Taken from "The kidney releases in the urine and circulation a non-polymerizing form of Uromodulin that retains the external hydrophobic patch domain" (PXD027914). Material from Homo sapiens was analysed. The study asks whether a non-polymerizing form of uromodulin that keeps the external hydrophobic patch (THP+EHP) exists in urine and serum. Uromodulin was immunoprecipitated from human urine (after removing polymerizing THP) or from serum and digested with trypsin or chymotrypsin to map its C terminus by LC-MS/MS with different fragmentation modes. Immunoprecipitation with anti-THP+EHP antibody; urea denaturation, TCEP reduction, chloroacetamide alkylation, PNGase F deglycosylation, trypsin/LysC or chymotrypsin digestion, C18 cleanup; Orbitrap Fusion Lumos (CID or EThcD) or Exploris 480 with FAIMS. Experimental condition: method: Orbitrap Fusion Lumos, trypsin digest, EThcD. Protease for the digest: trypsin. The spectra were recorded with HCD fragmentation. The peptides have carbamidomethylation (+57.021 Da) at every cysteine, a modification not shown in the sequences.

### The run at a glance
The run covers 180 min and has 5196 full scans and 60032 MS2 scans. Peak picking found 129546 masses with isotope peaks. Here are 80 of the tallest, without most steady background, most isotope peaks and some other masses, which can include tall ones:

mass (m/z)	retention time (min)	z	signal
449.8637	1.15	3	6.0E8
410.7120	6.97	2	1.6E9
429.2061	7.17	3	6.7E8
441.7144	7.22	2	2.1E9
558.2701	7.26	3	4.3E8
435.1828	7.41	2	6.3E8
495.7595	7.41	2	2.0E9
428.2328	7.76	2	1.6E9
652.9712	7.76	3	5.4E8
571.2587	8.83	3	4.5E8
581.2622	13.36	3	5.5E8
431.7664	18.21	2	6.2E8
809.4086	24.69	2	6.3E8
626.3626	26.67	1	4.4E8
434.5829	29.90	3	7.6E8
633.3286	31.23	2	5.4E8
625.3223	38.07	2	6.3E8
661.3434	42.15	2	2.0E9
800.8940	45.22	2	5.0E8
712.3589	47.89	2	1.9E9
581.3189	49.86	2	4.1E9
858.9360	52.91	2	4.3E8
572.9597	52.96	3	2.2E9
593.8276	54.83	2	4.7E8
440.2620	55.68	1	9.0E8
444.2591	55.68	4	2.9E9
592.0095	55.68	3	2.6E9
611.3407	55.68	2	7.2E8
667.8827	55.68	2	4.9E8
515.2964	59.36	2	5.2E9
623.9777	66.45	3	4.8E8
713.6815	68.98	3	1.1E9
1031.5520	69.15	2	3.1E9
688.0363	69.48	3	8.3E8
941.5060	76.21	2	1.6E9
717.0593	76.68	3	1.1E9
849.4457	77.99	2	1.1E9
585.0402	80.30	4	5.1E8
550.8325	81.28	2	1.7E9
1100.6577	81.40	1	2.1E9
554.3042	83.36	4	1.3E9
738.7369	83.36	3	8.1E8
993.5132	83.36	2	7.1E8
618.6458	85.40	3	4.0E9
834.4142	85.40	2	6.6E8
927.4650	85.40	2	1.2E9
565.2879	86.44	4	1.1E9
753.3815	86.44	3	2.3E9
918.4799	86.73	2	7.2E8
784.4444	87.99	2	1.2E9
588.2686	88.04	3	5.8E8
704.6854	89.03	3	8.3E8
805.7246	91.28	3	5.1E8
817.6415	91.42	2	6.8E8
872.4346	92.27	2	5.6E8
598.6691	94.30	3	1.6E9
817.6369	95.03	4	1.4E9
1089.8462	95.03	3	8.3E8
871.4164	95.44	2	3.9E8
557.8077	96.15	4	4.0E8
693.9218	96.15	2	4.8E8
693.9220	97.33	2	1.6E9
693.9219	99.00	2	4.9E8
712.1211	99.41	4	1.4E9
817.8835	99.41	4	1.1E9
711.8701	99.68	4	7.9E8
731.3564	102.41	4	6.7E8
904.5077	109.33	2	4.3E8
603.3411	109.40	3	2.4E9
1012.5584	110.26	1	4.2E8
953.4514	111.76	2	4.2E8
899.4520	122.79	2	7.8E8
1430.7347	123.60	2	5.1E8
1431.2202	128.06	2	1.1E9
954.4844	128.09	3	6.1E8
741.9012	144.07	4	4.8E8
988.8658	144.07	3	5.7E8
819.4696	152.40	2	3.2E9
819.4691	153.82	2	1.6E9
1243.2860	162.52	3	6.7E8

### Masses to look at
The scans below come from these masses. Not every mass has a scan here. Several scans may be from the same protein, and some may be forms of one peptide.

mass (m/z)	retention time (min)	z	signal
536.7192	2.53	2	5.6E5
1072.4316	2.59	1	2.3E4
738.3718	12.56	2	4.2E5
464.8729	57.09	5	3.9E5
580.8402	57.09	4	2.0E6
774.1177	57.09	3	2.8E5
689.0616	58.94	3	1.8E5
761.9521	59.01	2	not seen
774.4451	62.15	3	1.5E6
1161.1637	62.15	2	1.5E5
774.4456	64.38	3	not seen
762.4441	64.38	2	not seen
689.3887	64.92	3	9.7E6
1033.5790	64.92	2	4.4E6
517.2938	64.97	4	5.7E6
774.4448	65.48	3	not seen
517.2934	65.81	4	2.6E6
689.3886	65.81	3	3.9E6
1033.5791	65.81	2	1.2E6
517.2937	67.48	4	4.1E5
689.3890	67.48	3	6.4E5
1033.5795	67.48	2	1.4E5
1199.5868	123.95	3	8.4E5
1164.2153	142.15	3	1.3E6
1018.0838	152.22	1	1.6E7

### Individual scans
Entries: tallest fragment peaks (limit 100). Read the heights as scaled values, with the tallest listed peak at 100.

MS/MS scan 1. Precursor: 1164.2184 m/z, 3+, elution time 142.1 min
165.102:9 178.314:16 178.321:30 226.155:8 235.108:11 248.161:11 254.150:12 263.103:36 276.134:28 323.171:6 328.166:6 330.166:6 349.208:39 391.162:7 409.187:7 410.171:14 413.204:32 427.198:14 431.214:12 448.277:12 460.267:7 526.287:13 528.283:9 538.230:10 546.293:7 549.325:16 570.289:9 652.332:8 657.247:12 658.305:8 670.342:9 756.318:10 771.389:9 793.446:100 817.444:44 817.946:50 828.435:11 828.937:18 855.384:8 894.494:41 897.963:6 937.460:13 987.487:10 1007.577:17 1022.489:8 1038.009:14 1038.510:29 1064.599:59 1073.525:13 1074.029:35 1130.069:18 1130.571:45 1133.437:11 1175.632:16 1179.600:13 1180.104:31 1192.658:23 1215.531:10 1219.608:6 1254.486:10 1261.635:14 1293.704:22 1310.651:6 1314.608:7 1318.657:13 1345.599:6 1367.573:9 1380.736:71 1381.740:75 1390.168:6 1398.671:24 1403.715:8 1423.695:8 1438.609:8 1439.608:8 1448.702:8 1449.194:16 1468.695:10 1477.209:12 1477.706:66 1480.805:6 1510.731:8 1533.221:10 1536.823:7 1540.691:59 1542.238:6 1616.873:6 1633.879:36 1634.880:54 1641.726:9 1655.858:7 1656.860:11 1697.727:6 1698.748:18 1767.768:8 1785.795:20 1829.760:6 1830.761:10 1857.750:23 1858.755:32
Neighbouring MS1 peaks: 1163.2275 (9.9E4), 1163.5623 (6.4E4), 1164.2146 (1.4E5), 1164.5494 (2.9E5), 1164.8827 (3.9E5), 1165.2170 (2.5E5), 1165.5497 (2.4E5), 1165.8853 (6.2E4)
Rank 1: no reliable match

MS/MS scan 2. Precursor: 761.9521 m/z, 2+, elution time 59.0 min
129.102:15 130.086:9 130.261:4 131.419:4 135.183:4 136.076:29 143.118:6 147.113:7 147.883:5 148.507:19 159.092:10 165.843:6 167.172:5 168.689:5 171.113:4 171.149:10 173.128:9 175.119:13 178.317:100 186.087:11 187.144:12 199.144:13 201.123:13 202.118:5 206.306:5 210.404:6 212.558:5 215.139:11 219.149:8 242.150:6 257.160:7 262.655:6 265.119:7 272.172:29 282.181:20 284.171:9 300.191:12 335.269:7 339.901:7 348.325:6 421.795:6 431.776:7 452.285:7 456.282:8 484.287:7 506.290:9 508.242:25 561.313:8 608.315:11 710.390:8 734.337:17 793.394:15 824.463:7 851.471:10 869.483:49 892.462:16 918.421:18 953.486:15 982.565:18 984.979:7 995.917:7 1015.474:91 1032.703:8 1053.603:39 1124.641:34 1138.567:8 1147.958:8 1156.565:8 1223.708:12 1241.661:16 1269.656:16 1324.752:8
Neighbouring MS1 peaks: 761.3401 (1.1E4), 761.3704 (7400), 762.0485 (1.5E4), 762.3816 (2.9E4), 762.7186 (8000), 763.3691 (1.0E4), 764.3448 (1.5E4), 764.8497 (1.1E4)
Rank 1: VVTVAALGTNISIHK (prob. 99%)
Protein: IgGFc-binding protein (FCGBP, Q9Y6R7)
Peak labels: 129.102 = y1-H2O | 130.086 = y1-NH3 | 147.113 = y1 | 171.149 = a2 | 199.144 = b2 | 242.150 = internal VAA | 282.181 = b3-H2O | 284.171 = y2 | 300.191 = b3 | 452.285 = b5-H2O | 484.287 = y4 | 851.471 = y8-H2O | 869.483 = y8 | 982.565 = y9 | 1053.603 = y10 | 1124.641 = y11 | 1223.708 = y12 | 1324.752 = y13

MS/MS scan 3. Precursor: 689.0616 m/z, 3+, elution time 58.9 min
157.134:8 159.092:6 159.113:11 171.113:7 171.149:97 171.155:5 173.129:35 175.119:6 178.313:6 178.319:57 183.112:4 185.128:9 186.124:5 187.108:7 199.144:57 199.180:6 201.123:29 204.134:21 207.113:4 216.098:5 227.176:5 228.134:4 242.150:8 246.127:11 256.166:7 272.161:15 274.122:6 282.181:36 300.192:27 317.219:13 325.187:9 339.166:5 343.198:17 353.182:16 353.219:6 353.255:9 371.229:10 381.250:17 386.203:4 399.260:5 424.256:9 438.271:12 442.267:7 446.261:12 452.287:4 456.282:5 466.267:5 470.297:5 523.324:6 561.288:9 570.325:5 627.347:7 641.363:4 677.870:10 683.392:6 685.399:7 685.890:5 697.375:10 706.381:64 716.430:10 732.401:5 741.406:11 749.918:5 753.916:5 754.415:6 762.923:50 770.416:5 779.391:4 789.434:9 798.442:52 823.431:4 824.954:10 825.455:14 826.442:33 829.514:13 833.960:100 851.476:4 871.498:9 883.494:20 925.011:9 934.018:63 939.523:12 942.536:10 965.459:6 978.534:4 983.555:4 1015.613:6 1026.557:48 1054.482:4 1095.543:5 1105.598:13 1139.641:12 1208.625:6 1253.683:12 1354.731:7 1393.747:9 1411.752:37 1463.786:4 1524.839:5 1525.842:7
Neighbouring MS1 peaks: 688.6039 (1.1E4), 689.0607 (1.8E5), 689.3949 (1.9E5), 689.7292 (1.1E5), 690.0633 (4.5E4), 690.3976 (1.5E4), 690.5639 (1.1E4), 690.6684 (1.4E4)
Relative to scan 2, the neutral mass is about 542.27 Da heavier. Shared peaks include that scan's b2 and b3. Shifted by that mass: scan 2's y2 to 826.442 (y7 here), y4 to 1026.557 (y9 here), y8 to 1411.752 (y13 here), y9 to 1524.839 (y14 here).
Rank 1: VVTVAALGTNISIHKDEIGK (prob. 99%)
Protein: IgGFc-binding protein (FCGBP, Q9Y6R7)
Peak labels: 157.134 = internal AL-CO | 159.113 = y3²⁺ | 171.113 = internal VA | 171.149 = a2 | 173.129 = internal VT-CO | 183.112 = internal VT-H2O | 185.128 = internal AL | 186.124 = y2-H2O | 187.108 = y2-NH3 | 199.144 = b2 | 201.123 = internal VT | 204.134 = y2 | 216.098 = internal TN | 228.134 = internal NI | 242.150 = internal VAA | 256.166 = internal AAL | 272.161 = internal TVA | 282.181 = b3-H2O | 300.192 = b3 | 317.219 = y3 | 343.198 = internal TVAA | 371.229 = internal VTVA | 381.250 = b4-H2O | 386.203 = internal LGTN | 399.260 = b4 | 446.261 = y4 | 452.287 = b5-H2O | 470.297 = b5 | 523.324 = b6-H2O | 561.288 = y5 | 570.325 = y10²⁺ | 627.347 = y11²⁺ | 677.870 = y12²⁺ | 697.375 = y13-H2O²⁺ | 706.381 = y13²⁺ | 753.916 = y14-H2O²⁺ | 754.415 = y14-NH3²⁺ | 762.923 = y14²⁺ | 789.434 = y15-H2O²⁺ | 798.442 = y15²⁺ | 824.954 = y16-H2O²⁺ | 825.455 = y16-NH3²⁺ | 826.442 = y7 | 833.960 = y16²⁺ | 883.494 = y17²⁺ | 925.011 = y18-H2O²⁺ | 934.018 = y18²⁺ | 939.523 = y8 | 983.555 = y19²⁺ | 1026.557 = y9 | 1139.641 = y10 | 1253.683 = y11 | 1354.731 = y12 | 1393.747 = y13-H2O | 1411.752 = y13 | 1524.839 = y14 | 1525.842 = y14 13C

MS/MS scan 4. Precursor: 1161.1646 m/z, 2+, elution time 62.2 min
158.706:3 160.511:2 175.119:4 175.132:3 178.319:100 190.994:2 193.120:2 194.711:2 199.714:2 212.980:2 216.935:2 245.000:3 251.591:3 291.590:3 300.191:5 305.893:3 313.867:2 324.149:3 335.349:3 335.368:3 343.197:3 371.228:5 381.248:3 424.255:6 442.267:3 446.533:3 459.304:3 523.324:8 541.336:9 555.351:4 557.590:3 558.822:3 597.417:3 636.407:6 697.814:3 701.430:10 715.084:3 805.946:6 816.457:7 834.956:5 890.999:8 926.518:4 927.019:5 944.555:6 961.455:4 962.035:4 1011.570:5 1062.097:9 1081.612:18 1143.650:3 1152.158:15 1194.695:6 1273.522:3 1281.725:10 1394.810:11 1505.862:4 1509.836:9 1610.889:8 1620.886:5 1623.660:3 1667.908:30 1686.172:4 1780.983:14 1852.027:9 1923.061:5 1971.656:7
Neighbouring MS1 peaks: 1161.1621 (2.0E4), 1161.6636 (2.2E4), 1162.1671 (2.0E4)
Relative to scan 3, the neutral mass is about 256.15 Da heavier. The peaks in common include scan 3's b3. Moved by the same mass, divided by the ion's charge: scan 3's y11 to 1509.836 (y13 here), y12 to 1610.889 (y14 here), y12²⁺ to 805.946 (y14²⁺ here), y13 to 1667.908 (y15 here), y14 to 1780.983 (y16 here).
Rank 1: VVTVAALGTN[Deamidated]ISIHKDEIGKVR (prob. 99%)
Protein: IgGFc-binding protein (FCGBP, Q9Y6R7)
Peak labels: 175.119 = y1 | 300.191 = b3 | 343.197 = internal TVAA | 371.228 = internal VTVA | 381.248 = b4-H2O | 459.304 = y4 | 523.324 = b6-H2O | 541.336 = b6 | 636.407 = b7-H2O | 701.430 = y6 | 805.946 = y14²⁺ | 816.457 = y7 | 890.999 = y16²⁺ | 926.518 = y17²⁺ | 927.019 = y17²⁺ 13C | 944.555 = y8 | 962.035 = y18²⁺ | 1011.570 = y19²⁺ | 1062.097 = y20²⁺ | 1081.612 = y9 | 1152.158 = prec-H2O²⁺ | 1194.695 = y10 | 1281.725 = y11 | 1394.810 = y12 | 1505.862 = b15 | 1509.836 = y13 | 1610.889 = y14 | 1620.886 = b16 | 1667.908 = y15 | 1780.983 = y16 | 1852.027 = y17 | 1923.061 = y18

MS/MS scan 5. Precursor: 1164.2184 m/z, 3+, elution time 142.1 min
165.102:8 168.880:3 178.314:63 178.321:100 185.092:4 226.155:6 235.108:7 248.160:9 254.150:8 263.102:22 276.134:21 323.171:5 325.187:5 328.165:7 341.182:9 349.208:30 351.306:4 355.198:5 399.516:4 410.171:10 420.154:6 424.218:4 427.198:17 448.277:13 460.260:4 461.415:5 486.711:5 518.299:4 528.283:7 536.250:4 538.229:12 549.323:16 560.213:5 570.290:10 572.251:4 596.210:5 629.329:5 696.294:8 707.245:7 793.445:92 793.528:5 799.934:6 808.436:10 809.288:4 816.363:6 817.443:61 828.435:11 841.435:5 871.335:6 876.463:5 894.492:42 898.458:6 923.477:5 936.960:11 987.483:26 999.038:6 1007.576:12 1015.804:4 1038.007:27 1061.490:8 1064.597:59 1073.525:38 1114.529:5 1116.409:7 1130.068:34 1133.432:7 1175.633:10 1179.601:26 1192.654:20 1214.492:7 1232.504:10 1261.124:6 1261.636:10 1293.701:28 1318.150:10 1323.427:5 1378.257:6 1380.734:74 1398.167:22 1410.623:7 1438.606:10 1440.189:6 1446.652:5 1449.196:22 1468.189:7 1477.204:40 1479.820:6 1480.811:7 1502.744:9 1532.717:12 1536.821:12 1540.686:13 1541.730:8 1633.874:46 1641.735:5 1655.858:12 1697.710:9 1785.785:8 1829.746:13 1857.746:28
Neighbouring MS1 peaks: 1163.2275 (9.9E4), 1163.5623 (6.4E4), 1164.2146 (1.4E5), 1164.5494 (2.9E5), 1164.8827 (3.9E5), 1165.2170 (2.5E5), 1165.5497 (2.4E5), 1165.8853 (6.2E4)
Rank 1: none found

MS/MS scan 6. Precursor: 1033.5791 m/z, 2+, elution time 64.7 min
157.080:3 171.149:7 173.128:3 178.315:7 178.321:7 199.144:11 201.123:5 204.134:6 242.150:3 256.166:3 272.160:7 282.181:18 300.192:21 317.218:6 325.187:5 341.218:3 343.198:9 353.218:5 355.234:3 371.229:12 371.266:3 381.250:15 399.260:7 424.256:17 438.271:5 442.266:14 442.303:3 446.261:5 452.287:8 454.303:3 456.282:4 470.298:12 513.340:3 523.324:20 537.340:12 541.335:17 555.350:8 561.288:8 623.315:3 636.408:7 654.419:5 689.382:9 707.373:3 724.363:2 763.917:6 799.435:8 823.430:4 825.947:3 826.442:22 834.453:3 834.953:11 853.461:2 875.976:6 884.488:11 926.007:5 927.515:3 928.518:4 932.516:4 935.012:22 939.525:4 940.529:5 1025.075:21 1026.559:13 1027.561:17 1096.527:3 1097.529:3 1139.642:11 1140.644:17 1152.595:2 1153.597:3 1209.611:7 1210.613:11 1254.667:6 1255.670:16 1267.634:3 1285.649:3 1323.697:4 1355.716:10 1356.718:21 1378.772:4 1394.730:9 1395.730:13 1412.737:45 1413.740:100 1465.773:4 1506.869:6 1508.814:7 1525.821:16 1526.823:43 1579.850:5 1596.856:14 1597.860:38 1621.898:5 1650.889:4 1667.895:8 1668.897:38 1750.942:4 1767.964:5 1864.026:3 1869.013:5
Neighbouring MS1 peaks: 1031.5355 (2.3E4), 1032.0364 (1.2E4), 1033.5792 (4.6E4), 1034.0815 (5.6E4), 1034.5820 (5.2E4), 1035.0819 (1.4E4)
Compared with scan 3, the neutral mass is about 0.98 Da heavier. The peaks in common include scan 3's y2, y3, y4, y5, y7, y8, y9 and y10. Moved by the same mass, divided by the ion's charge: scan 3's y11 to 1254.667, y12 to 1355.716, y13 to 1412.737, y14 to 1525.821, y16²⁺ to 834.453.
Rank 1: VVTVAALGTN[Deamidated]ISIHKDEIGK (prob. 99%)
Protein: IgGFc-binding protein (FCGBP, Q9Y6R7)
Peak labels: 171.149 = a2 | 173.128 = internal VT-CO | 199.144 = b2 | 201.123 = internal VT | 204.134 = y2 | 242.150 = internal VAA | 256.166 = internal AAL | 272.160 = internal TVA | 282.181 = b3-H2O | 300.192 = b3 | 317.218 = y3 | 343.198 = internal TVAA | 355.234 = internal VAAL | 371.229 = internal VTVA | 371.266 = a4 | 381.250 = b4-H2O | 399.260 = b4 | 442.303 = a5 | 446.261 = y4 | 452.287 = b5-H2O | 470.298 = b5 | 513.340 = a6 | 523.324 = b6-H2O | 541.335 = b6 | 561.288 = y5 | 636.408 = b7-H2O | 654.419 = b7 | 689.382 = y6 | 826.442 = y7 | 834.453 = y16²⁺ | 927.515 = b10 | 939.525 = y8 | 940.529 = y8 13C | 1026.559 = y9 | 1139.642 = y10 | 1254.667 = y11 | 1355.716 = y12 | 1394.730 = y13-H2O | 1395.730 = y13-H2O 13C | 1412.737 = y13 | 1525.821 = y14 | 1596.856 = y15 | 1667.895 = y16

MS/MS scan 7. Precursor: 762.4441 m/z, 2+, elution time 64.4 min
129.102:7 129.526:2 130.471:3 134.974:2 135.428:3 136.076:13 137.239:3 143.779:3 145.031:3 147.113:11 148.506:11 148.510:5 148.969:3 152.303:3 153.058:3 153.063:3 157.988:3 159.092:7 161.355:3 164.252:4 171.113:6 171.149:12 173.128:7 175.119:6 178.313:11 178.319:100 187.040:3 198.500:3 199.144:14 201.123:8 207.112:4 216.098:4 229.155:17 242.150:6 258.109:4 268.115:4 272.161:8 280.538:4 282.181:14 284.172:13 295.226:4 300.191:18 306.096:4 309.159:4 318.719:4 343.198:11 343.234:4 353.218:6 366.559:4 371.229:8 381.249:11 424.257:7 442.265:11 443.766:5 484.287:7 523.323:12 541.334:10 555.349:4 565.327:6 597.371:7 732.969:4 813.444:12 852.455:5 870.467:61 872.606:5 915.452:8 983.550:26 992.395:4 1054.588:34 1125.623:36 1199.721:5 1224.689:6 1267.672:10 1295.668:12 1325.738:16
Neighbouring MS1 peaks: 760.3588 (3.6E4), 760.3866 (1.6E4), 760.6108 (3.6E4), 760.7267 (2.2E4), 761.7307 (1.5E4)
Against scan 2, this peptide measures about 0.98 Da heavier. Shared peaks include scan 2's b2, b3, y1, y2 and y4. Moved by the same mass: that scan's y8 to 870.467, y9 to 983.550, y10 to 1054.588, y11 to 1125.623, y12 to 1224.689.
Rank 1: VVTVAALGTN[Deamidated]ISIHK (prob. 95%)
Protein: IgGFc-binding protein (FCGBP, Q9Y6R7)
Peak labels: 129.102 = y1-H2O | 147.113 = y1 | 171.113 = internal VA | 171.149 = a2 | 173.128 = internal VT-CO | 199.144 = b2 | 201.123 = internal VT | 242.150 = internal VAA | 272.161 = internal TVA | 282.181 = b3-H2O | 284.172 = y2 | 300.191 = b3 | 343.198 = internal TVAA | 371.229 = internal VTVA | 381.249 = b4-H2O | 484.287 = y4 | 523.323 = b6-H2O | 541.334 = b6 | 597.371 = y5 | 813.444 = y7 | 852.455 = y8-H2O | 870.467 = y8 | 983.550 = y9 | 1054.588 = y10 | 1125.623 = y11 | 1224.689 = y12 | 1325.738 = y13

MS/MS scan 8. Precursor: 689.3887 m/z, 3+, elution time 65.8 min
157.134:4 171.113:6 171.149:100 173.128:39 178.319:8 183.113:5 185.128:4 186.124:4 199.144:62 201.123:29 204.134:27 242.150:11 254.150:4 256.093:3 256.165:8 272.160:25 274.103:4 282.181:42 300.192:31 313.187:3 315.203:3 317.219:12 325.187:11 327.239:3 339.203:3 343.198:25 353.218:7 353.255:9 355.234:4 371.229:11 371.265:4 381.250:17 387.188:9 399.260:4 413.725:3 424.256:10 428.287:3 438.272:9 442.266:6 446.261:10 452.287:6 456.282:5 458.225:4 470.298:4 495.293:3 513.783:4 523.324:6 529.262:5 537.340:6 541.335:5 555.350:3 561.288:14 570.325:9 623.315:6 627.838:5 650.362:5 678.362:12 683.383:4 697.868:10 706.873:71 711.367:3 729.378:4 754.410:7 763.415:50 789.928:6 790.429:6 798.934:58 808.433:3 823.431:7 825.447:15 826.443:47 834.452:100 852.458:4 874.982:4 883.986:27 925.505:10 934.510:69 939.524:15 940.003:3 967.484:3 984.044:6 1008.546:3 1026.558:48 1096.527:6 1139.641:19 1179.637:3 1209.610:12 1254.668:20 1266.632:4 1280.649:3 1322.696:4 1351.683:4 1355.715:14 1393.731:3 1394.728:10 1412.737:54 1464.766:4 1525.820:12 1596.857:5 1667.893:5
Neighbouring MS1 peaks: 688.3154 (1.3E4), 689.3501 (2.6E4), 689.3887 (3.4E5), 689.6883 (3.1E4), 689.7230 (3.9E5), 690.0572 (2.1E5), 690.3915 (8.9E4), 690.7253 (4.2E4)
Same neutral mass as scan 6, at another charge. Recurring here: scan 6's y10, y11, y12, y13, y14, y15, y16 and y16²⁺.
Rank 1: VVTVAALGTN[Deamidated]ISIHKDEIGK (prob. 99%)
Protein: IgGFc-binding protein (FCGBP, Q9Y6R7)
Peak labels: 157.134 = internal AL-CO | 171.113 = internal VA | 171.149 = a2 | 173.128 = internal VT-CO | 183.113 = internal VT-H2O | 185.128 = internal AL | 186.124 = y2-H2O | 199.144 = b2 | 201.123 = internal VT | 204.134 = y2 | 242.150 = internal VAA | 254.150 = internal TVA-H2O | 256.093 = internal GTN[Deamidated]-H2O | 256.165 = internal AAL | 272.160 = internal TVA | 274.103 = internal GTN[Deamidated] | 282.181 = b3-H2O | 300.192 = b3 | 313.187 = internal AALG | 317.219 = y3 | 343.198 = internal TVAA | 355.234 = internal VAAL | 371.229 = internal VTVA | 371.265 = a4 | 381.250 = b4-H2O | 387.188 = internal LGTN[Deamidated] | 399.260 = b4 | 413.725 = y7²⁺ | 446.261 = y4 | 452.287 = b5-H2O | 470.298 = b5 | 513.783 = y9²⁺ | 523.324 = b6-H2O | 541.335 = b6 | 561.288 = y5 | 570.325 = y10²⁺ | 627.838 = y11²⁺ | 678.362 = y12²⁺ | 683.383 = prec-H2O³⁺ | 697.868 = y13-H2O²⁺ | 706.873 = y13²⁺ | 754.410 = y14-H2O²⁺ | 763.415 = y14²⁺ | 789.928 = y15-H2O²⁺ | 790.429 = y15-H2O²⁺ 13C | 798.934 = y15²⁺ | 808.433 = y7-H2O | 825.447 = y16-H2O²⁺ | 826.443 = y7 | 834.452 = y16²⁺ | 874.982 = y17-H2O²⁺ | 883.986 = y17²⁺ | 925.505 = y18-H2O²⁺ | 934.510 = y18²⁺ | 939.524 = y8 | 984.044 = y19²⁺ | 1008.546 = y9-H2O | 1026.558 = y9 | 1139.641 = y10 | 1254.668 = y11 | 1355.715 = y12 | 1394.728 = y13-H2O | 1412.737 = y13 | 1525.820 = y14 | 1596.857 = y15 | 1667.893 = y16

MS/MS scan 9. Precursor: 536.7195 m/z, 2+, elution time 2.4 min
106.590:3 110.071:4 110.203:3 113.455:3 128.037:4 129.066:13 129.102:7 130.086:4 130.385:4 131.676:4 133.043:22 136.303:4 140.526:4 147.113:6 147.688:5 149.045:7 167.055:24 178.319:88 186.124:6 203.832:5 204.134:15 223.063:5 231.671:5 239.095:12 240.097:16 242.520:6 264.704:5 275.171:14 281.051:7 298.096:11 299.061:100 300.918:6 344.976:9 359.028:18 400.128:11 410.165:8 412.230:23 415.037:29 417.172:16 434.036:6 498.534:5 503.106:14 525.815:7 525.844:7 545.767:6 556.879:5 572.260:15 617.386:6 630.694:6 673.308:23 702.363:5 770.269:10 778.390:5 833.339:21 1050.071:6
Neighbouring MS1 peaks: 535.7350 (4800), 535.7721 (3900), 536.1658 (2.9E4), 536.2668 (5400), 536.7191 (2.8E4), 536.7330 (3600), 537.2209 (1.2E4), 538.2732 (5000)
Rank 1: [Gln->pyro-Glu]-QQCTCHAGK (prob. 99%)
Protein: IgGFc-binding protein (FCGBP, Q9Y6R7)
Peak labels: 110.071 = imm. H | 129.102 = y1-H2O | 130.086 = y1-NH3 | 133.043 = imm. C(cam) | 147.113 = y1 | 186.124 = y2-H2O | 204.134 = y2 | 240.097 = b2 | 275.171 = y3 | 400.128 = b3 | 412.230 = y4 | 417.172 = y7²⁺ | 572.260 = y5 | 673.308 = y6 | 833.339 = y7

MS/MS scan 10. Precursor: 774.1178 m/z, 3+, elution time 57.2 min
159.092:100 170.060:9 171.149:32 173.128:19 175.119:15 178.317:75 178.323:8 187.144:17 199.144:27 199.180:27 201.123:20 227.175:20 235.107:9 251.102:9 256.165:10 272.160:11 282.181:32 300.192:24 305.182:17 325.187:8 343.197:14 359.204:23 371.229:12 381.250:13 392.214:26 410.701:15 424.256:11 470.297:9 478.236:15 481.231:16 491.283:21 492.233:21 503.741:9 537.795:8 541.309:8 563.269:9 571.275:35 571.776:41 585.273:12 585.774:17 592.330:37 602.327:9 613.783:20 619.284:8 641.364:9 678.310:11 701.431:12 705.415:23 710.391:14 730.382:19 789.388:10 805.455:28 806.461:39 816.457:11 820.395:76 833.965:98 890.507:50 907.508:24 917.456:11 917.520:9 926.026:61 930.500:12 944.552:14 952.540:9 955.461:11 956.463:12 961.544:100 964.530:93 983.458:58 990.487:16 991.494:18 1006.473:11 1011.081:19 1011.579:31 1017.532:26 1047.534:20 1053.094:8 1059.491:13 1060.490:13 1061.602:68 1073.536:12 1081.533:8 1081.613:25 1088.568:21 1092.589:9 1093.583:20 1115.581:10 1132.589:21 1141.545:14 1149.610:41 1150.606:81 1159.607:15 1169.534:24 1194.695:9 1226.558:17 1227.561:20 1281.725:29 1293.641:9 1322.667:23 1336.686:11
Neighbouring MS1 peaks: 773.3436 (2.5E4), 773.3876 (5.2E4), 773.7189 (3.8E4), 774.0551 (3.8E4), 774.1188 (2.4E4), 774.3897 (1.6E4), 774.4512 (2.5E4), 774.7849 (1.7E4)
Against scan 4, this peptide measures about 0.98 Da lighter. Recurring here: scan 4's b3, y1, y6, y7, y8, y9, y10 and y11. Moved by the same mass, divided by the ion's charge: that scan's y14²⁺ to 805.455, y16²⁺ to 890.507, y17²⁺ to 926.026, y18²⁺ to 961.544, y19²⁺ to 1011.081.
Rank 1: VVTVAALGTNISIHKDEIGKVR (prob. 99%)
Protein: IgGFc-binding protein (FCGBP, Q9Y6R7)
Peak labels: 171.149 = a2 | 175.119 = y1 | 199.144 = b2 | 256.165 = internal AAL | 272.160 = internal TVA | 282.181 = b3-H2O | 300.192 = b3 | 343.197 = internal TVAA | 371.229 = internal VTVA | 381.250 = b4-H2O | 470.297 = b5 | 541.309 = y9²⁺ | 641.364 = y11²⁺ | 701.431 = y6 | 805.455 = y14²⁺ | 816.457 = y7 | 833.965 = y15²⁺ | 890.507 = y16²⁺ | 917.520 = y17-NH3²⁺ | 926.026 = y17²⁺ | 944.552 = y8 | 952.540 = y18-H2O²⁺ | 961.544 = y18²⁺ | 1011.081 = y19²⁺ | 1011.579 = y19²⁺ 13C | 1053.094 = y20-NH3²⁺ | 1061.602 = y20²⁺ | 1081.613 = y9 | 1194.695 = y10 | 1281.725 = y11
Another precursor seems to contribute: LIYAASSLQSGVPSR, charge 2, m/z 774.92; its peaks: 227.175 = b2 | 359.204 = y3 | 602.327 = y6 | 730.382 = y7 | 930.500 = y9 | 1017.532 = y10 | 1088.568 = y11 | 1159.607 = y12 | 1322.667 = y13

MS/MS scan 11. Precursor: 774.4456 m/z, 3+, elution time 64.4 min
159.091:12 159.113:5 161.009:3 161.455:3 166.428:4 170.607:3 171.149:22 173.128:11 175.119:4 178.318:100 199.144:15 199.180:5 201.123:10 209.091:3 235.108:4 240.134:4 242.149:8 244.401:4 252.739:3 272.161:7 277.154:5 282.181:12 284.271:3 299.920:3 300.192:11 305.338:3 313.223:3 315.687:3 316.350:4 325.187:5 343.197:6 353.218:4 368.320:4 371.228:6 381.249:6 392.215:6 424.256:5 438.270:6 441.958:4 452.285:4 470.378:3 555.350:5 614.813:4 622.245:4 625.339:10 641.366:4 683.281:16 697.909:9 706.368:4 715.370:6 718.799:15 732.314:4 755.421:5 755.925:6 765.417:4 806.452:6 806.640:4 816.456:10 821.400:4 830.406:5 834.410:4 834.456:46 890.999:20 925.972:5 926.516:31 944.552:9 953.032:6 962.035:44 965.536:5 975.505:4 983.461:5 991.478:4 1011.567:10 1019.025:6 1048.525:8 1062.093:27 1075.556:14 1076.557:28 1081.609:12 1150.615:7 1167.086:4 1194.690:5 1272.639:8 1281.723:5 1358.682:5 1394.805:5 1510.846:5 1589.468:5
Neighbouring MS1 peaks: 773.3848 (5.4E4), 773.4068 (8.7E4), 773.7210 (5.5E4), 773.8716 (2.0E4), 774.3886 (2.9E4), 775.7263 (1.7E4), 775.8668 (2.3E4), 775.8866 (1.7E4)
Same neutral mass as scan 4, in a different charge state, but 2 min later. Recurring here: scan 4's y10, y11, y12, y16²⁺, y17²⁺, y18²⁺, y19²⁺ and y20²⁺.
Rank 1: VVTVAALGTN[Deamidated]ISIHKDEIGKVR (prob. 99%)
Protein: IgGFc-binding protein (FCGBP, Q9Y6R7)
Peak labels: 171.149 = a2 | 173.128 = internal VT-CO | 175.119 = y1 | 199.144 = b2 | 201.123 = internal VT | 242.149 = internal VAA | 272.161 = internal TVA | 282.181 = b3-H2O | 300.192 = b3 | 343.197 = internal TVAA | 371.228 = internal VTVA | 381.249 = b4-H2O | 452.285 = b5-H2O | 641.366 = y11²⁺ | 697.909 = y12²⁺ | 755.421 = y13²⁺ | 755.925 = y13²⁺ 13C | 816.456 = y7 | 834.456 = y15²⁺ | 890.999 = y16²⁺ | 926.516 = y17²⁺ | 944.552 = y8 | 953.032 = y18-H2O²⁺ | 962.035 = y18²⁺ | 1011.567 = y19²⁺ | 1062.093 = y20²⁺ | 1081.609 = y9 | 1194.690 = y10 | 1281.723 = y11 | 1394.805 = y12

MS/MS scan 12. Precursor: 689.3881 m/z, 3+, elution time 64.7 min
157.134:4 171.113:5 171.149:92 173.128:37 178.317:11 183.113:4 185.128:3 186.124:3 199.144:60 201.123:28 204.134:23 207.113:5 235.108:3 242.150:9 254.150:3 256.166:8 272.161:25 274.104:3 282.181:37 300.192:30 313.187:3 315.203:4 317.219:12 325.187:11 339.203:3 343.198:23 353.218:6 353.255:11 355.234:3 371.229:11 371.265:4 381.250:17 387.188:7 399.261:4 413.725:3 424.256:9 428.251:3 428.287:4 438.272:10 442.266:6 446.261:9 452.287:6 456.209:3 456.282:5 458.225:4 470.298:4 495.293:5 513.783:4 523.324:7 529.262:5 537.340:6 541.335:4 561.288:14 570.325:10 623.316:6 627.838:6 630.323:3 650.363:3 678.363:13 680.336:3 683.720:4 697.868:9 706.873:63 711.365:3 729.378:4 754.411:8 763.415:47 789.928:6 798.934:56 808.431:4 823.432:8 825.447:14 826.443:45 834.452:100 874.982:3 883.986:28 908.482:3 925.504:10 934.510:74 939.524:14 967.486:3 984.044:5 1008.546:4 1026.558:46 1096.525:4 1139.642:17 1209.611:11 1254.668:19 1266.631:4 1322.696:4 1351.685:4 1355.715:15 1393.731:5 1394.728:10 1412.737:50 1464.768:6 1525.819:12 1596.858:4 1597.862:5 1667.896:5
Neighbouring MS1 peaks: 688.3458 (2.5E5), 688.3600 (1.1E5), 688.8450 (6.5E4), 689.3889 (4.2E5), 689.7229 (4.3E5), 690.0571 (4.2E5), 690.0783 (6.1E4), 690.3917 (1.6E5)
Same neutral mass as scan 6, at another charge and at about the same time. The peaks in common include scan 6's y10, y11, y12, y13, y14, y15, y16 and y16²⁺.
Rank 1: VVTVAALGTN[Deamidated]ISIHKDEIGK (prob. 99%)
Protein: IgGFc-binding protein (FCGBP, Q9Y6R7)
Peak labels: 157.134 = internal AL-CO | 171.113 = internal VA | 171.149 = a2 | 173.128 = internal VT-CO | 183.113 = internal VT-H2O | 185.128 = internal AL | 186.124 = y2-H2O | 199.144 = b2 | 201.123 = internal VT | 204.134 = y2 | 242.150 = internal VAA | 254.150 = internal TVA-H2O | 256.166 = internal AAL | 272.161 = internal TVA | 274.104 = internal GTN[Deamidated] | 282.181 = b3-H2O | 300.192 = b3 | 313.187 = internal AALG | 317.219 = y3 | 343.198 = internal TVAA | 355.234 = internal VAAL | 371.229 = internal VTVA | 371.265 = a4 | 381.250 = b4-H2O | 387.188 = internal LGTN[Deamidated] | 399.261 = b4 | 413.725 = y7²⁺ | 428.251 = y4-H2O | 446.261 = y4 | 452.287 = b5-H2O | 470.298 = b5 | 513.783 = y9²⁺ | 523.324 = b6-H2O | 541.335 = b6 | 561.288 = y5 | 570.325 = y10²⁺ | 627.838 = y11²⁺ | 678.363 = y12²⁺ | 697.868 = y13-H2O²⁺ | 706.873 = y13²⁺ | 754.411 = y14-H2O²⁺ | 763.415 = y14²⁺ | 789.928 = y15-H2O²⁺ | 798.934 = y15²⁺ | 808.431 = y7-H2O | 825.447 = y16-H2O²⁺ | 826.443 = y7 | 834.452 = y16²⁺ | 874.982 = y17-H2O²⁺ | 883.986 = y17²⁺ | 925.504 = y18-H2O²⁺ | 934.510 = y18²⁺ | 939.524 = y8 | 984.044 = y19²⁺ | 1008.546 = y9-H2O | 1026.558 = y9 | 1139.642 = y10 | 1254.668 = y11 | 1355.715 = y12 | 1394.728 = y13-H2O | 1412.737 = y13 | 1525.819 = y14 | 1596.858 = y15 | 1597.862 = y15 13C | 1667.896 = y16

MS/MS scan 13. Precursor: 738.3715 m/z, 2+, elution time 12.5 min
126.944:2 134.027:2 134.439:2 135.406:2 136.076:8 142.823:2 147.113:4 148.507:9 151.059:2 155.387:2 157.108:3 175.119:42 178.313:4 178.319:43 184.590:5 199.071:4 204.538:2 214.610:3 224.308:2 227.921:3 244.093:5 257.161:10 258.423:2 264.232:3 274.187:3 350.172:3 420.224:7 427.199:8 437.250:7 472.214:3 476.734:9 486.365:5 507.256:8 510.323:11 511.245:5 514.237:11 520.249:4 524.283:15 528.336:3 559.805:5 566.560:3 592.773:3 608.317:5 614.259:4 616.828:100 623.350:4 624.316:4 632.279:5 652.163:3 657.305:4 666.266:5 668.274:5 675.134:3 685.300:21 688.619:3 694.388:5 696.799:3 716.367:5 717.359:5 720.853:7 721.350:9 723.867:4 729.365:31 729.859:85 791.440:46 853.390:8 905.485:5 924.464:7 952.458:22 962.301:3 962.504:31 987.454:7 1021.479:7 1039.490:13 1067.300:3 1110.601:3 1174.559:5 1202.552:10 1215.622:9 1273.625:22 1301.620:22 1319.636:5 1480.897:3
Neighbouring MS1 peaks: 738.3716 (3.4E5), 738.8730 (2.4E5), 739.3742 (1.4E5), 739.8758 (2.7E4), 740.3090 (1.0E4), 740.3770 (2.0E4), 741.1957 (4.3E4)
Rank 1: NQ[Deamidated]NRGNPAVSYVR (prob. 55%); alternatively N[Deamidated]QNRGNPAVSYVR (prob. 45%)
Protein: IgGFc-binding protein (FCGBP, Q9Y6R7)
Peak labels, assuming the first: 136.076 = imm. Y | 157.108 = y1-H2O | 175.119 = y1 | 244.093 = b2 | 257.161 = y2-NH3 | 274.187 = y2 | 350.172 = internal VSY | 420.224 = y3-NH3 | 427.199 = b8²⁺ | 437.250 = y3 | 476.734 = b9²⁺ | 507.256 = y4-NH3 | 511.245 = b10-H2O²⁺ | 514.237 = b4 | 520.249 = b10²⁺ | 524.283 = y4 | 559.805 = y10²⁺ | 592.773 = b11-H2O²⁺ | 608.317 = y11-NH3²⁺ | 616.828 = y11²⁺ | 623.350 = y5 | 657.305 = a6 | 668.274 = b6-NH3 | 685.300 = b6 | 694.388 = y6 | 729.365 = prec-H2O²⁺ | 729.859 = prec-NH3²⁺ | 791.440 = y7 | 853.390 = b8 | 905.485 = y8 | 924.464 = a9 | 952.458 = b9 | 962.504 = y9 | 1021.479 = b10-H2O | 1039.490 = b10 | 1174.559 = a11 | 1202.552 = b11 | 1215.622 = y11-NH3 | 1273.625 = a12 | 1301.620 = b12

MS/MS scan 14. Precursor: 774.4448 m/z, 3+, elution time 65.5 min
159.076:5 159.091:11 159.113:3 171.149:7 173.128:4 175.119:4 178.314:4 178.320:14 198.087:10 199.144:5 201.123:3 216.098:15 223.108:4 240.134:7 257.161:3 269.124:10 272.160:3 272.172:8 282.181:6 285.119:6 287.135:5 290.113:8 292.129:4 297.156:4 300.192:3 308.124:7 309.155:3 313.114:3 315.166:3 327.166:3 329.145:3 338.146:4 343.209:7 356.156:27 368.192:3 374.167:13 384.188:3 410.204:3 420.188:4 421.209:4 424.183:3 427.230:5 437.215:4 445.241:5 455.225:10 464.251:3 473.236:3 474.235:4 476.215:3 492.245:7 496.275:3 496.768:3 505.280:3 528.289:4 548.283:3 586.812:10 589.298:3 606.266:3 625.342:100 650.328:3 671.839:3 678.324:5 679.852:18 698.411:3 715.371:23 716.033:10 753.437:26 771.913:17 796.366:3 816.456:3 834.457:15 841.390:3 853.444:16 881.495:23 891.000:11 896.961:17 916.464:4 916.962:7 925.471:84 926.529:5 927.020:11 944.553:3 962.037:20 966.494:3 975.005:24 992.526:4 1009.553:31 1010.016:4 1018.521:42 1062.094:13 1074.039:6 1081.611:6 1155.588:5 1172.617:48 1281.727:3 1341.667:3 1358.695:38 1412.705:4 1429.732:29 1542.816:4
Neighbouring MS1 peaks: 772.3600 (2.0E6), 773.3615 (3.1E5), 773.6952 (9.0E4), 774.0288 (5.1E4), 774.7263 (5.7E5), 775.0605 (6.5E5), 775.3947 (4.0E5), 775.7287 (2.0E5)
Same neutral mass as scan 4, in a different charge state, but 3 min later. The peaks in common include that scan's y1, y7, y8, y9, y11, y16²⁺, y18²⁺ and y20²⁺.
Rank 1: VVTVAALGTN[Deamidated]ISIHKDEIGKVR (prob. 80%); alternatively another sequence or form (prob. 20%)
Protein: IgGFc-binding protein (FCGBP, Q9Y6R7), if the peptide is right
Peak labels: 171.149 = a2 | 175.119 = y1 | 199.144 = b2 | 257.161 = y2-NH3 | 282.181 = b3-H2O | 300.192 = b3 | 753.437 = b15²⁺ | 816.456 = y7 | 834.457 = y15²⁺ | 891.000 = y16²⁺ | 944.553 = y8 | 962.037 = y18²⁺ | 1062.094 = y20²⁺ | 1081.611 = y9 | 1281.727 = y11

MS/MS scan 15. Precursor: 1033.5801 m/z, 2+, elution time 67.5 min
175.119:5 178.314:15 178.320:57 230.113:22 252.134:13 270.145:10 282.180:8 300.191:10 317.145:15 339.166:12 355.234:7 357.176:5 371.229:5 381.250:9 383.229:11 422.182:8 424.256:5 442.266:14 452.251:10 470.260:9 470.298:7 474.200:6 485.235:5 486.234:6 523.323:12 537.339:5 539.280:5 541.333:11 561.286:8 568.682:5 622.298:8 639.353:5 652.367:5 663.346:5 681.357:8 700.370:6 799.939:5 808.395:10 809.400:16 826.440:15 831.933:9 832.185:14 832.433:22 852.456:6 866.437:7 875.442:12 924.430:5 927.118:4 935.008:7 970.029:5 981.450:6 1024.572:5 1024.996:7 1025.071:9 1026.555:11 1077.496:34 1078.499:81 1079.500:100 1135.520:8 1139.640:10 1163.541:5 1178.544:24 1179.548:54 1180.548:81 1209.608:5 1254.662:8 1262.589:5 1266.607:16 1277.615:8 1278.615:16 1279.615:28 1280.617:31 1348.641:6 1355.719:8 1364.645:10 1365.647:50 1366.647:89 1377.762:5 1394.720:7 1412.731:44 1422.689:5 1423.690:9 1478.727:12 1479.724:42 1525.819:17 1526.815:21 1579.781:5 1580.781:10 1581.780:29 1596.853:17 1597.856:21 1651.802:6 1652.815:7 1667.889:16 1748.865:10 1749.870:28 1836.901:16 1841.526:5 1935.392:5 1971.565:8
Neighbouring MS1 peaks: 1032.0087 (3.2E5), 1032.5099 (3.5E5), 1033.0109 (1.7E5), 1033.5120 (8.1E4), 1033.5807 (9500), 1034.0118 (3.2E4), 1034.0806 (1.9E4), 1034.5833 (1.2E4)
The same neutral mass as scan 8, at another charge, but 2 min later. Recurring here: that scan's y9, y10, y11, y12, y13, y14, y15 and y16.
Rank 1: VVTVAALGTN[Deamidated]ISIHKDEIGK (prob. 99%)
Protein: IgGFc-binding protein (FCGBP, Q9Y6R7)
Peak labels: 282.180 = b3-H2O | 300.191 = b3 | 381.250 = b4-H2O | 470.298 = b5 | 523.323 = b6-H2O | 541.333 = b6 | 561.286 = y5 | 826.440 = y7 | 1024.572 = prec-H2O²⁺ | 1025.071 = prec-NH3²⁺ | 1026.555 = y9 | 1139.640 = y10 | 1254.662 = y11 | 1355.719 = y12 | 1377.762 = b14 | 1394.720 = y13-H2O | 1412.731 = y13 | 1525.819 = y14 | 1526.815 = y14 13C | 1596.853 = y15 | 1597.856 = y15 13C | 1667.889 = y16

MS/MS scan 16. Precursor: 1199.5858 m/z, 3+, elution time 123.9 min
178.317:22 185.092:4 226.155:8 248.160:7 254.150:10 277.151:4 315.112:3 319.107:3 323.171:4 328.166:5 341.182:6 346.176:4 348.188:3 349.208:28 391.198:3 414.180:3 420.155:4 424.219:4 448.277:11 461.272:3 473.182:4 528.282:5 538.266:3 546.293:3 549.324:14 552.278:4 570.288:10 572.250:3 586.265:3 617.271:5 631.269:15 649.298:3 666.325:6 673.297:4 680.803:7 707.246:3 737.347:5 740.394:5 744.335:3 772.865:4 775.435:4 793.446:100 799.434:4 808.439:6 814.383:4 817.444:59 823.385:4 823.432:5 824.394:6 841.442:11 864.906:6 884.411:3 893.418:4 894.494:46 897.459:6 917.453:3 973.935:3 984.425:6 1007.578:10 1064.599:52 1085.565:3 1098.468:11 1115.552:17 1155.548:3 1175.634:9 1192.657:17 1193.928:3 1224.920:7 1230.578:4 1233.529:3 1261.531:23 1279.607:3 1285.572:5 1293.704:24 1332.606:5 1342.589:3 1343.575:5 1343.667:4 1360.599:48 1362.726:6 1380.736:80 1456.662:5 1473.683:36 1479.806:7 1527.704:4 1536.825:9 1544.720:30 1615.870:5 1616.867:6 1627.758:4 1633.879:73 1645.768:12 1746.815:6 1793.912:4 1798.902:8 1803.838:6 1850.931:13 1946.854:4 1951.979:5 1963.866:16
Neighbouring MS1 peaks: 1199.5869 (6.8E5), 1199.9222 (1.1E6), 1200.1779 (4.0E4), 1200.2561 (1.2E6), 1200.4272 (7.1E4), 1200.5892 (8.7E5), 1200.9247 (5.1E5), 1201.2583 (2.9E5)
Rank 1: KFDFQGTCNYVLATTGCPGVSTQGLTPFTVTTK (prob. 99%)
Protein: IgGFc-binding protein (FCGBP, Q9Y6R7)
Peak labels: 248.160 = y2 | 254.150 = internal PGV | 315.112 = internal GCP | 319.107 = internal GTC | 328.166 = internal TPF-H2O | 341.182 = internal PGVS | 346.176 = internal TPF | 349.208 = y3 | 391.198 = b3 | 414.180 = internal CPGV | 420.155 = internal TTGC | 448.277 = y4 | 538.266 = b4 | 546.293 = internal PFTVT | 549.324 = y5 | 570.288 = internal PGVSTQ | 631.269 = b10²⁺ | 649.298 = b5-NH3 | 666.325 = b5 | 680.803 = b11²⁺ | 737.347 = b12²⁺ | 772.865 = b13²⁺ | 775.435 = y7-H2O | 793.446 = y7 | 808.439 = y16-H2O²⁺ | 814.383 = b14-H2O²⁺ | 817.444 = y16²⁺ | 823.385 = b14²⁺ | 824.394 = b7 | 864.906 = b15-H2O²⁺ | 893.418 = b16-H2O²⁺ | 894.494 = y8 | 897.459 = y17²⁺ | 917.453 = y18-NH3²⁺ | 984.425 = b8 | 1007.578 = y9 | 1064.599 = y10 | 1098.468 = b9 | 1175.634 = y11-NH3 | 1192.657 = y11 | 1233.529 = a10 | 1261.531 = b10 | 1293.704 = y12 | 1332.606 = a11 | 1342.589 = b11-H2O | 1343.575 = b11-NH3 | 1360.599 = b11 | 1362.726 = y13-H2O | 1380.736 = y13 | 1456.662 = b12-NH3 | 1473.683 = b12 | 1479.806 = y14 | 1527.704 = b13-NH3 | 1536.825 = y15 | 1544.720 = b13 | 1615.870 = y16-H2O | 1616.867 = y16-NH3 | 1627.758 = b14-H2O | 1633.879 = y16 | 1645.768 = b14 | 1746.815 = b15 | 1793.912 = y17 | 1803.838 = b16 | 1850.931 = y18 | 1946.854 = b17-NH3 | 1951.979 = y19 | 1963.866 = b17

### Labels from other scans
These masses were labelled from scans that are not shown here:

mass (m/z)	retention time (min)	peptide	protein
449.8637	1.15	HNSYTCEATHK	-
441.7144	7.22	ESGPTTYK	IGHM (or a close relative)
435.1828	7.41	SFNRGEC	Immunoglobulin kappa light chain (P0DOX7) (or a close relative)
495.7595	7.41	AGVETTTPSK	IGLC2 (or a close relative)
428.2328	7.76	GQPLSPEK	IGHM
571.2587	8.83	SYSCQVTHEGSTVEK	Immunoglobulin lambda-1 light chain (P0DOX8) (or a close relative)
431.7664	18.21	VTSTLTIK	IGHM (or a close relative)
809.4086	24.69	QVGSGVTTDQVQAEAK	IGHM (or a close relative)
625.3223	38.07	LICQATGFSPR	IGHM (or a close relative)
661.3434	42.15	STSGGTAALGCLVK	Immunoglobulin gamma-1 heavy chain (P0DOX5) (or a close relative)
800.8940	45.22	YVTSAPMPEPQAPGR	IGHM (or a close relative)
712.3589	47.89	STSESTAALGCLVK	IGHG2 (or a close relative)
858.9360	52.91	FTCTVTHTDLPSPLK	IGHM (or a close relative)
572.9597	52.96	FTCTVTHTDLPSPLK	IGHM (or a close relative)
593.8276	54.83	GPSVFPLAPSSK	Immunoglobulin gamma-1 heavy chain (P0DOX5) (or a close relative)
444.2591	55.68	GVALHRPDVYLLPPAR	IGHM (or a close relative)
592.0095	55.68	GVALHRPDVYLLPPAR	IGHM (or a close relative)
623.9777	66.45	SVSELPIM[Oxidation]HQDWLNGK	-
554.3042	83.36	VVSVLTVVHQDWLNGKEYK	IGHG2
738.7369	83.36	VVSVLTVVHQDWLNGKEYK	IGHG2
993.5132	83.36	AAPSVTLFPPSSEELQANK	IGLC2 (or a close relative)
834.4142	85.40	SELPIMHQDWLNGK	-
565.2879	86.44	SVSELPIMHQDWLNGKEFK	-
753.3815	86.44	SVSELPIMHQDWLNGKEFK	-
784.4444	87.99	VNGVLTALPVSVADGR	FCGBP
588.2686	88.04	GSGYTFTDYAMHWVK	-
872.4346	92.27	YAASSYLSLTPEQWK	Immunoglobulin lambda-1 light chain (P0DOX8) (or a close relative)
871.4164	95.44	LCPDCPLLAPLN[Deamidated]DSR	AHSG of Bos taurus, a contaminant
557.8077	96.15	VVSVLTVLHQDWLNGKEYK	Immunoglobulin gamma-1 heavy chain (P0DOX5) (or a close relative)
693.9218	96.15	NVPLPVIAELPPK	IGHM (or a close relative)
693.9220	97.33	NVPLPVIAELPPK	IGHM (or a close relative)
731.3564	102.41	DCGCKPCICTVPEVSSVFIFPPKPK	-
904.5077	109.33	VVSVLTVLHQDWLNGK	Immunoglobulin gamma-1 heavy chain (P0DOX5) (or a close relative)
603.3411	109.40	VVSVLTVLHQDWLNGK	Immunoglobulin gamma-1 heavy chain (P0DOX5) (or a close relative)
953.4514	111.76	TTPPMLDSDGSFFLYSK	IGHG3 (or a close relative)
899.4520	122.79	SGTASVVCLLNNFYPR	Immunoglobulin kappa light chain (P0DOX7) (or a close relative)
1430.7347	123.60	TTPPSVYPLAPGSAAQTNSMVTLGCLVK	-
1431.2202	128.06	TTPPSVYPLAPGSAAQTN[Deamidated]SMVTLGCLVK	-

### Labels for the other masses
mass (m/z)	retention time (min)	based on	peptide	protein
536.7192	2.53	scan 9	[Gln->pyro-Glu]-QQCTCHAGK	FCGBP
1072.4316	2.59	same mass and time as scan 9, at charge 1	[Gln->pyro-Glu]-QQCTCHAGK	FCGBP
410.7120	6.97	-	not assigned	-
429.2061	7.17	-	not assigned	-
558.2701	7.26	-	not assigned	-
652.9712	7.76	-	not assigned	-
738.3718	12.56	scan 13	NQ[Deamidated]NRGNPAVSYVR (site uncertain)	FCGBP
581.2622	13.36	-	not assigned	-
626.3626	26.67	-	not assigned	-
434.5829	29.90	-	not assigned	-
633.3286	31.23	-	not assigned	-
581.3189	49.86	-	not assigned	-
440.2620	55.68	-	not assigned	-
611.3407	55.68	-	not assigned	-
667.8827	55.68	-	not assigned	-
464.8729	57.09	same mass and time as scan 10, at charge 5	VVTVAALGTNISIHKDEIGKVR	FCGBP
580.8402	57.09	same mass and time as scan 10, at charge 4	VVTVAALGTNISIHKDEIGKVR	FCGBP
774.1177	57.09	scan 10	VVTVAALGTNISIHKDEIGKVR	FCGBP
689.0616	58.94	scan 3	VVTVAALGTNISIHKDEIGK	FCGBP
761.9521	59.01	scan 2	VVTVAALGTNISIHK	FCGBP
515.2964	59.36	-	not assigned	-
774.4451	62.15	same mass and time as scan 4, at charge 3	VVTVAALGTN[Deamidated]ISIHKDEIGKVR	FCGBP
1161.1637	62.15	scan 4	VVTVAALGTN[Deamidated]ISIHKDEIGKVR	FCGBP
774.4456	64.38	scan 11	VVTVAALGTN[Deamidated]ISIHKDEIGKVR	FCGBP
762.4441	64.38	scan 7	VVTVAALGTN[Deamidated]ISIHK	FCGBP
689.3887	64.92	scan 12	VVTVAALGTN[Deamidated]ISIHKDEIGK	FCGBP
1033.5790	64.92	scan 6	VVTVAALGTN[Deamidated]ISIHKDEIGK	FCGBP
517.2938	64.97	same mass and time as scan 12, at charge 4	VVTVAALGTN[Deamidated]ISIHKDEIGK	FCGBP
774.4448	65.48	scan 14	VVTVAALGTN[Deamidated]ISIHKDEIGKVR (uncertain)	FCGBP, if the peptide is right
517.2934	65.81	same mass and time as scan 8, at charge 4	VVTVAALGTN[Deamidated]ISIHKDEIGK	FCGBP
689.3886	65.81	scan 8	VVTVAALGTN[Deamidated]ISIHKDEIGK	FCGBP
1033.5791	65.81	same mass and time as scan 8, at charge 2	VVTVAALGTN[Deamidated]ISIHKDEIGK	FCGBP
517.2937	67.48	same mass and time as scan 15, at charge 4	VVTVAALGTN[Deamidated]ISIHKDEIGK	FCGBP
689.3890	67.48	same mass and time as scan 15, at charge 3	VVTVAALGTN[Deamidated]ISIHKDEIGK	FCGBP
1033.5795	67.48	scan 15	VVTVAALGTN[Deamidated]ISIHKDEIGK	FCGBP
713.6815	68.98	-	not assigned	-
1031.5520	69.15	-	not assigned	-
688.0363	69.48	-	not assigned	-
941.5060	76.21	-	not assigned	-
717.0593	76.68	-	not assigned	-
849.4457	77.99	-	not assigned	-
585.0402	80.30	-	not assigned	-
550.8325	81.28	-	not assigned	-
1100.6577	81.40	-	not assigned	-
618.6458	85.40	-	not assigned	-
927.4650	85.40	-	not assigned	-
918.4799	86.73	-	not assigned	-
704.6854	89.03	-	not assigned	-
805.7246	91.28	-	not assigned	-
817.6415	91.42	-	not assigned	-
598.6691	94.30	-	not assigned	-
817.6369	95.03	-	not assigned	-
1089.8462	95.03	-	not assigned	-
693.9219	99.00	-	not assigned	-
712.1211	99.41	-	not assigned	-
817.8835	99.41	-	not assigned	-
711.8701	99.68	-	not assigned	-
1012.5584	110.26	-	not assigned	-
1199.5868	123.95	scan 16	KFDFQGTCNYVLATTGCPGVSTQGLTPFTVTTK	FCGBP
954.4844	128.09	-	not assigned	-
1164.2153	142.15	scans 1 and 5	not assigned	-
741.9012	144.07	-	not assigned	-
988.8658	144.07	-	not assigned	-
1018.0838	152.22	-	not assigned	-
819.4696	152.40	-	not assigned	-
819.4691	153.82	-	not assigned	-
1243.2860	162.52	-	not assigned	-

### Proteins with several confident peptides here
- Scans 2, 3, 4, 6, 7, 8, 9, 10, 11, 12, 13, 15 and 16: 6 peptides of IgGFc-binding protein (FCGBP, Q9Y6R7). These scans cover residues 1607-1615 and 1688-1755 of its 5405 residues. Scan 14 may belong here too.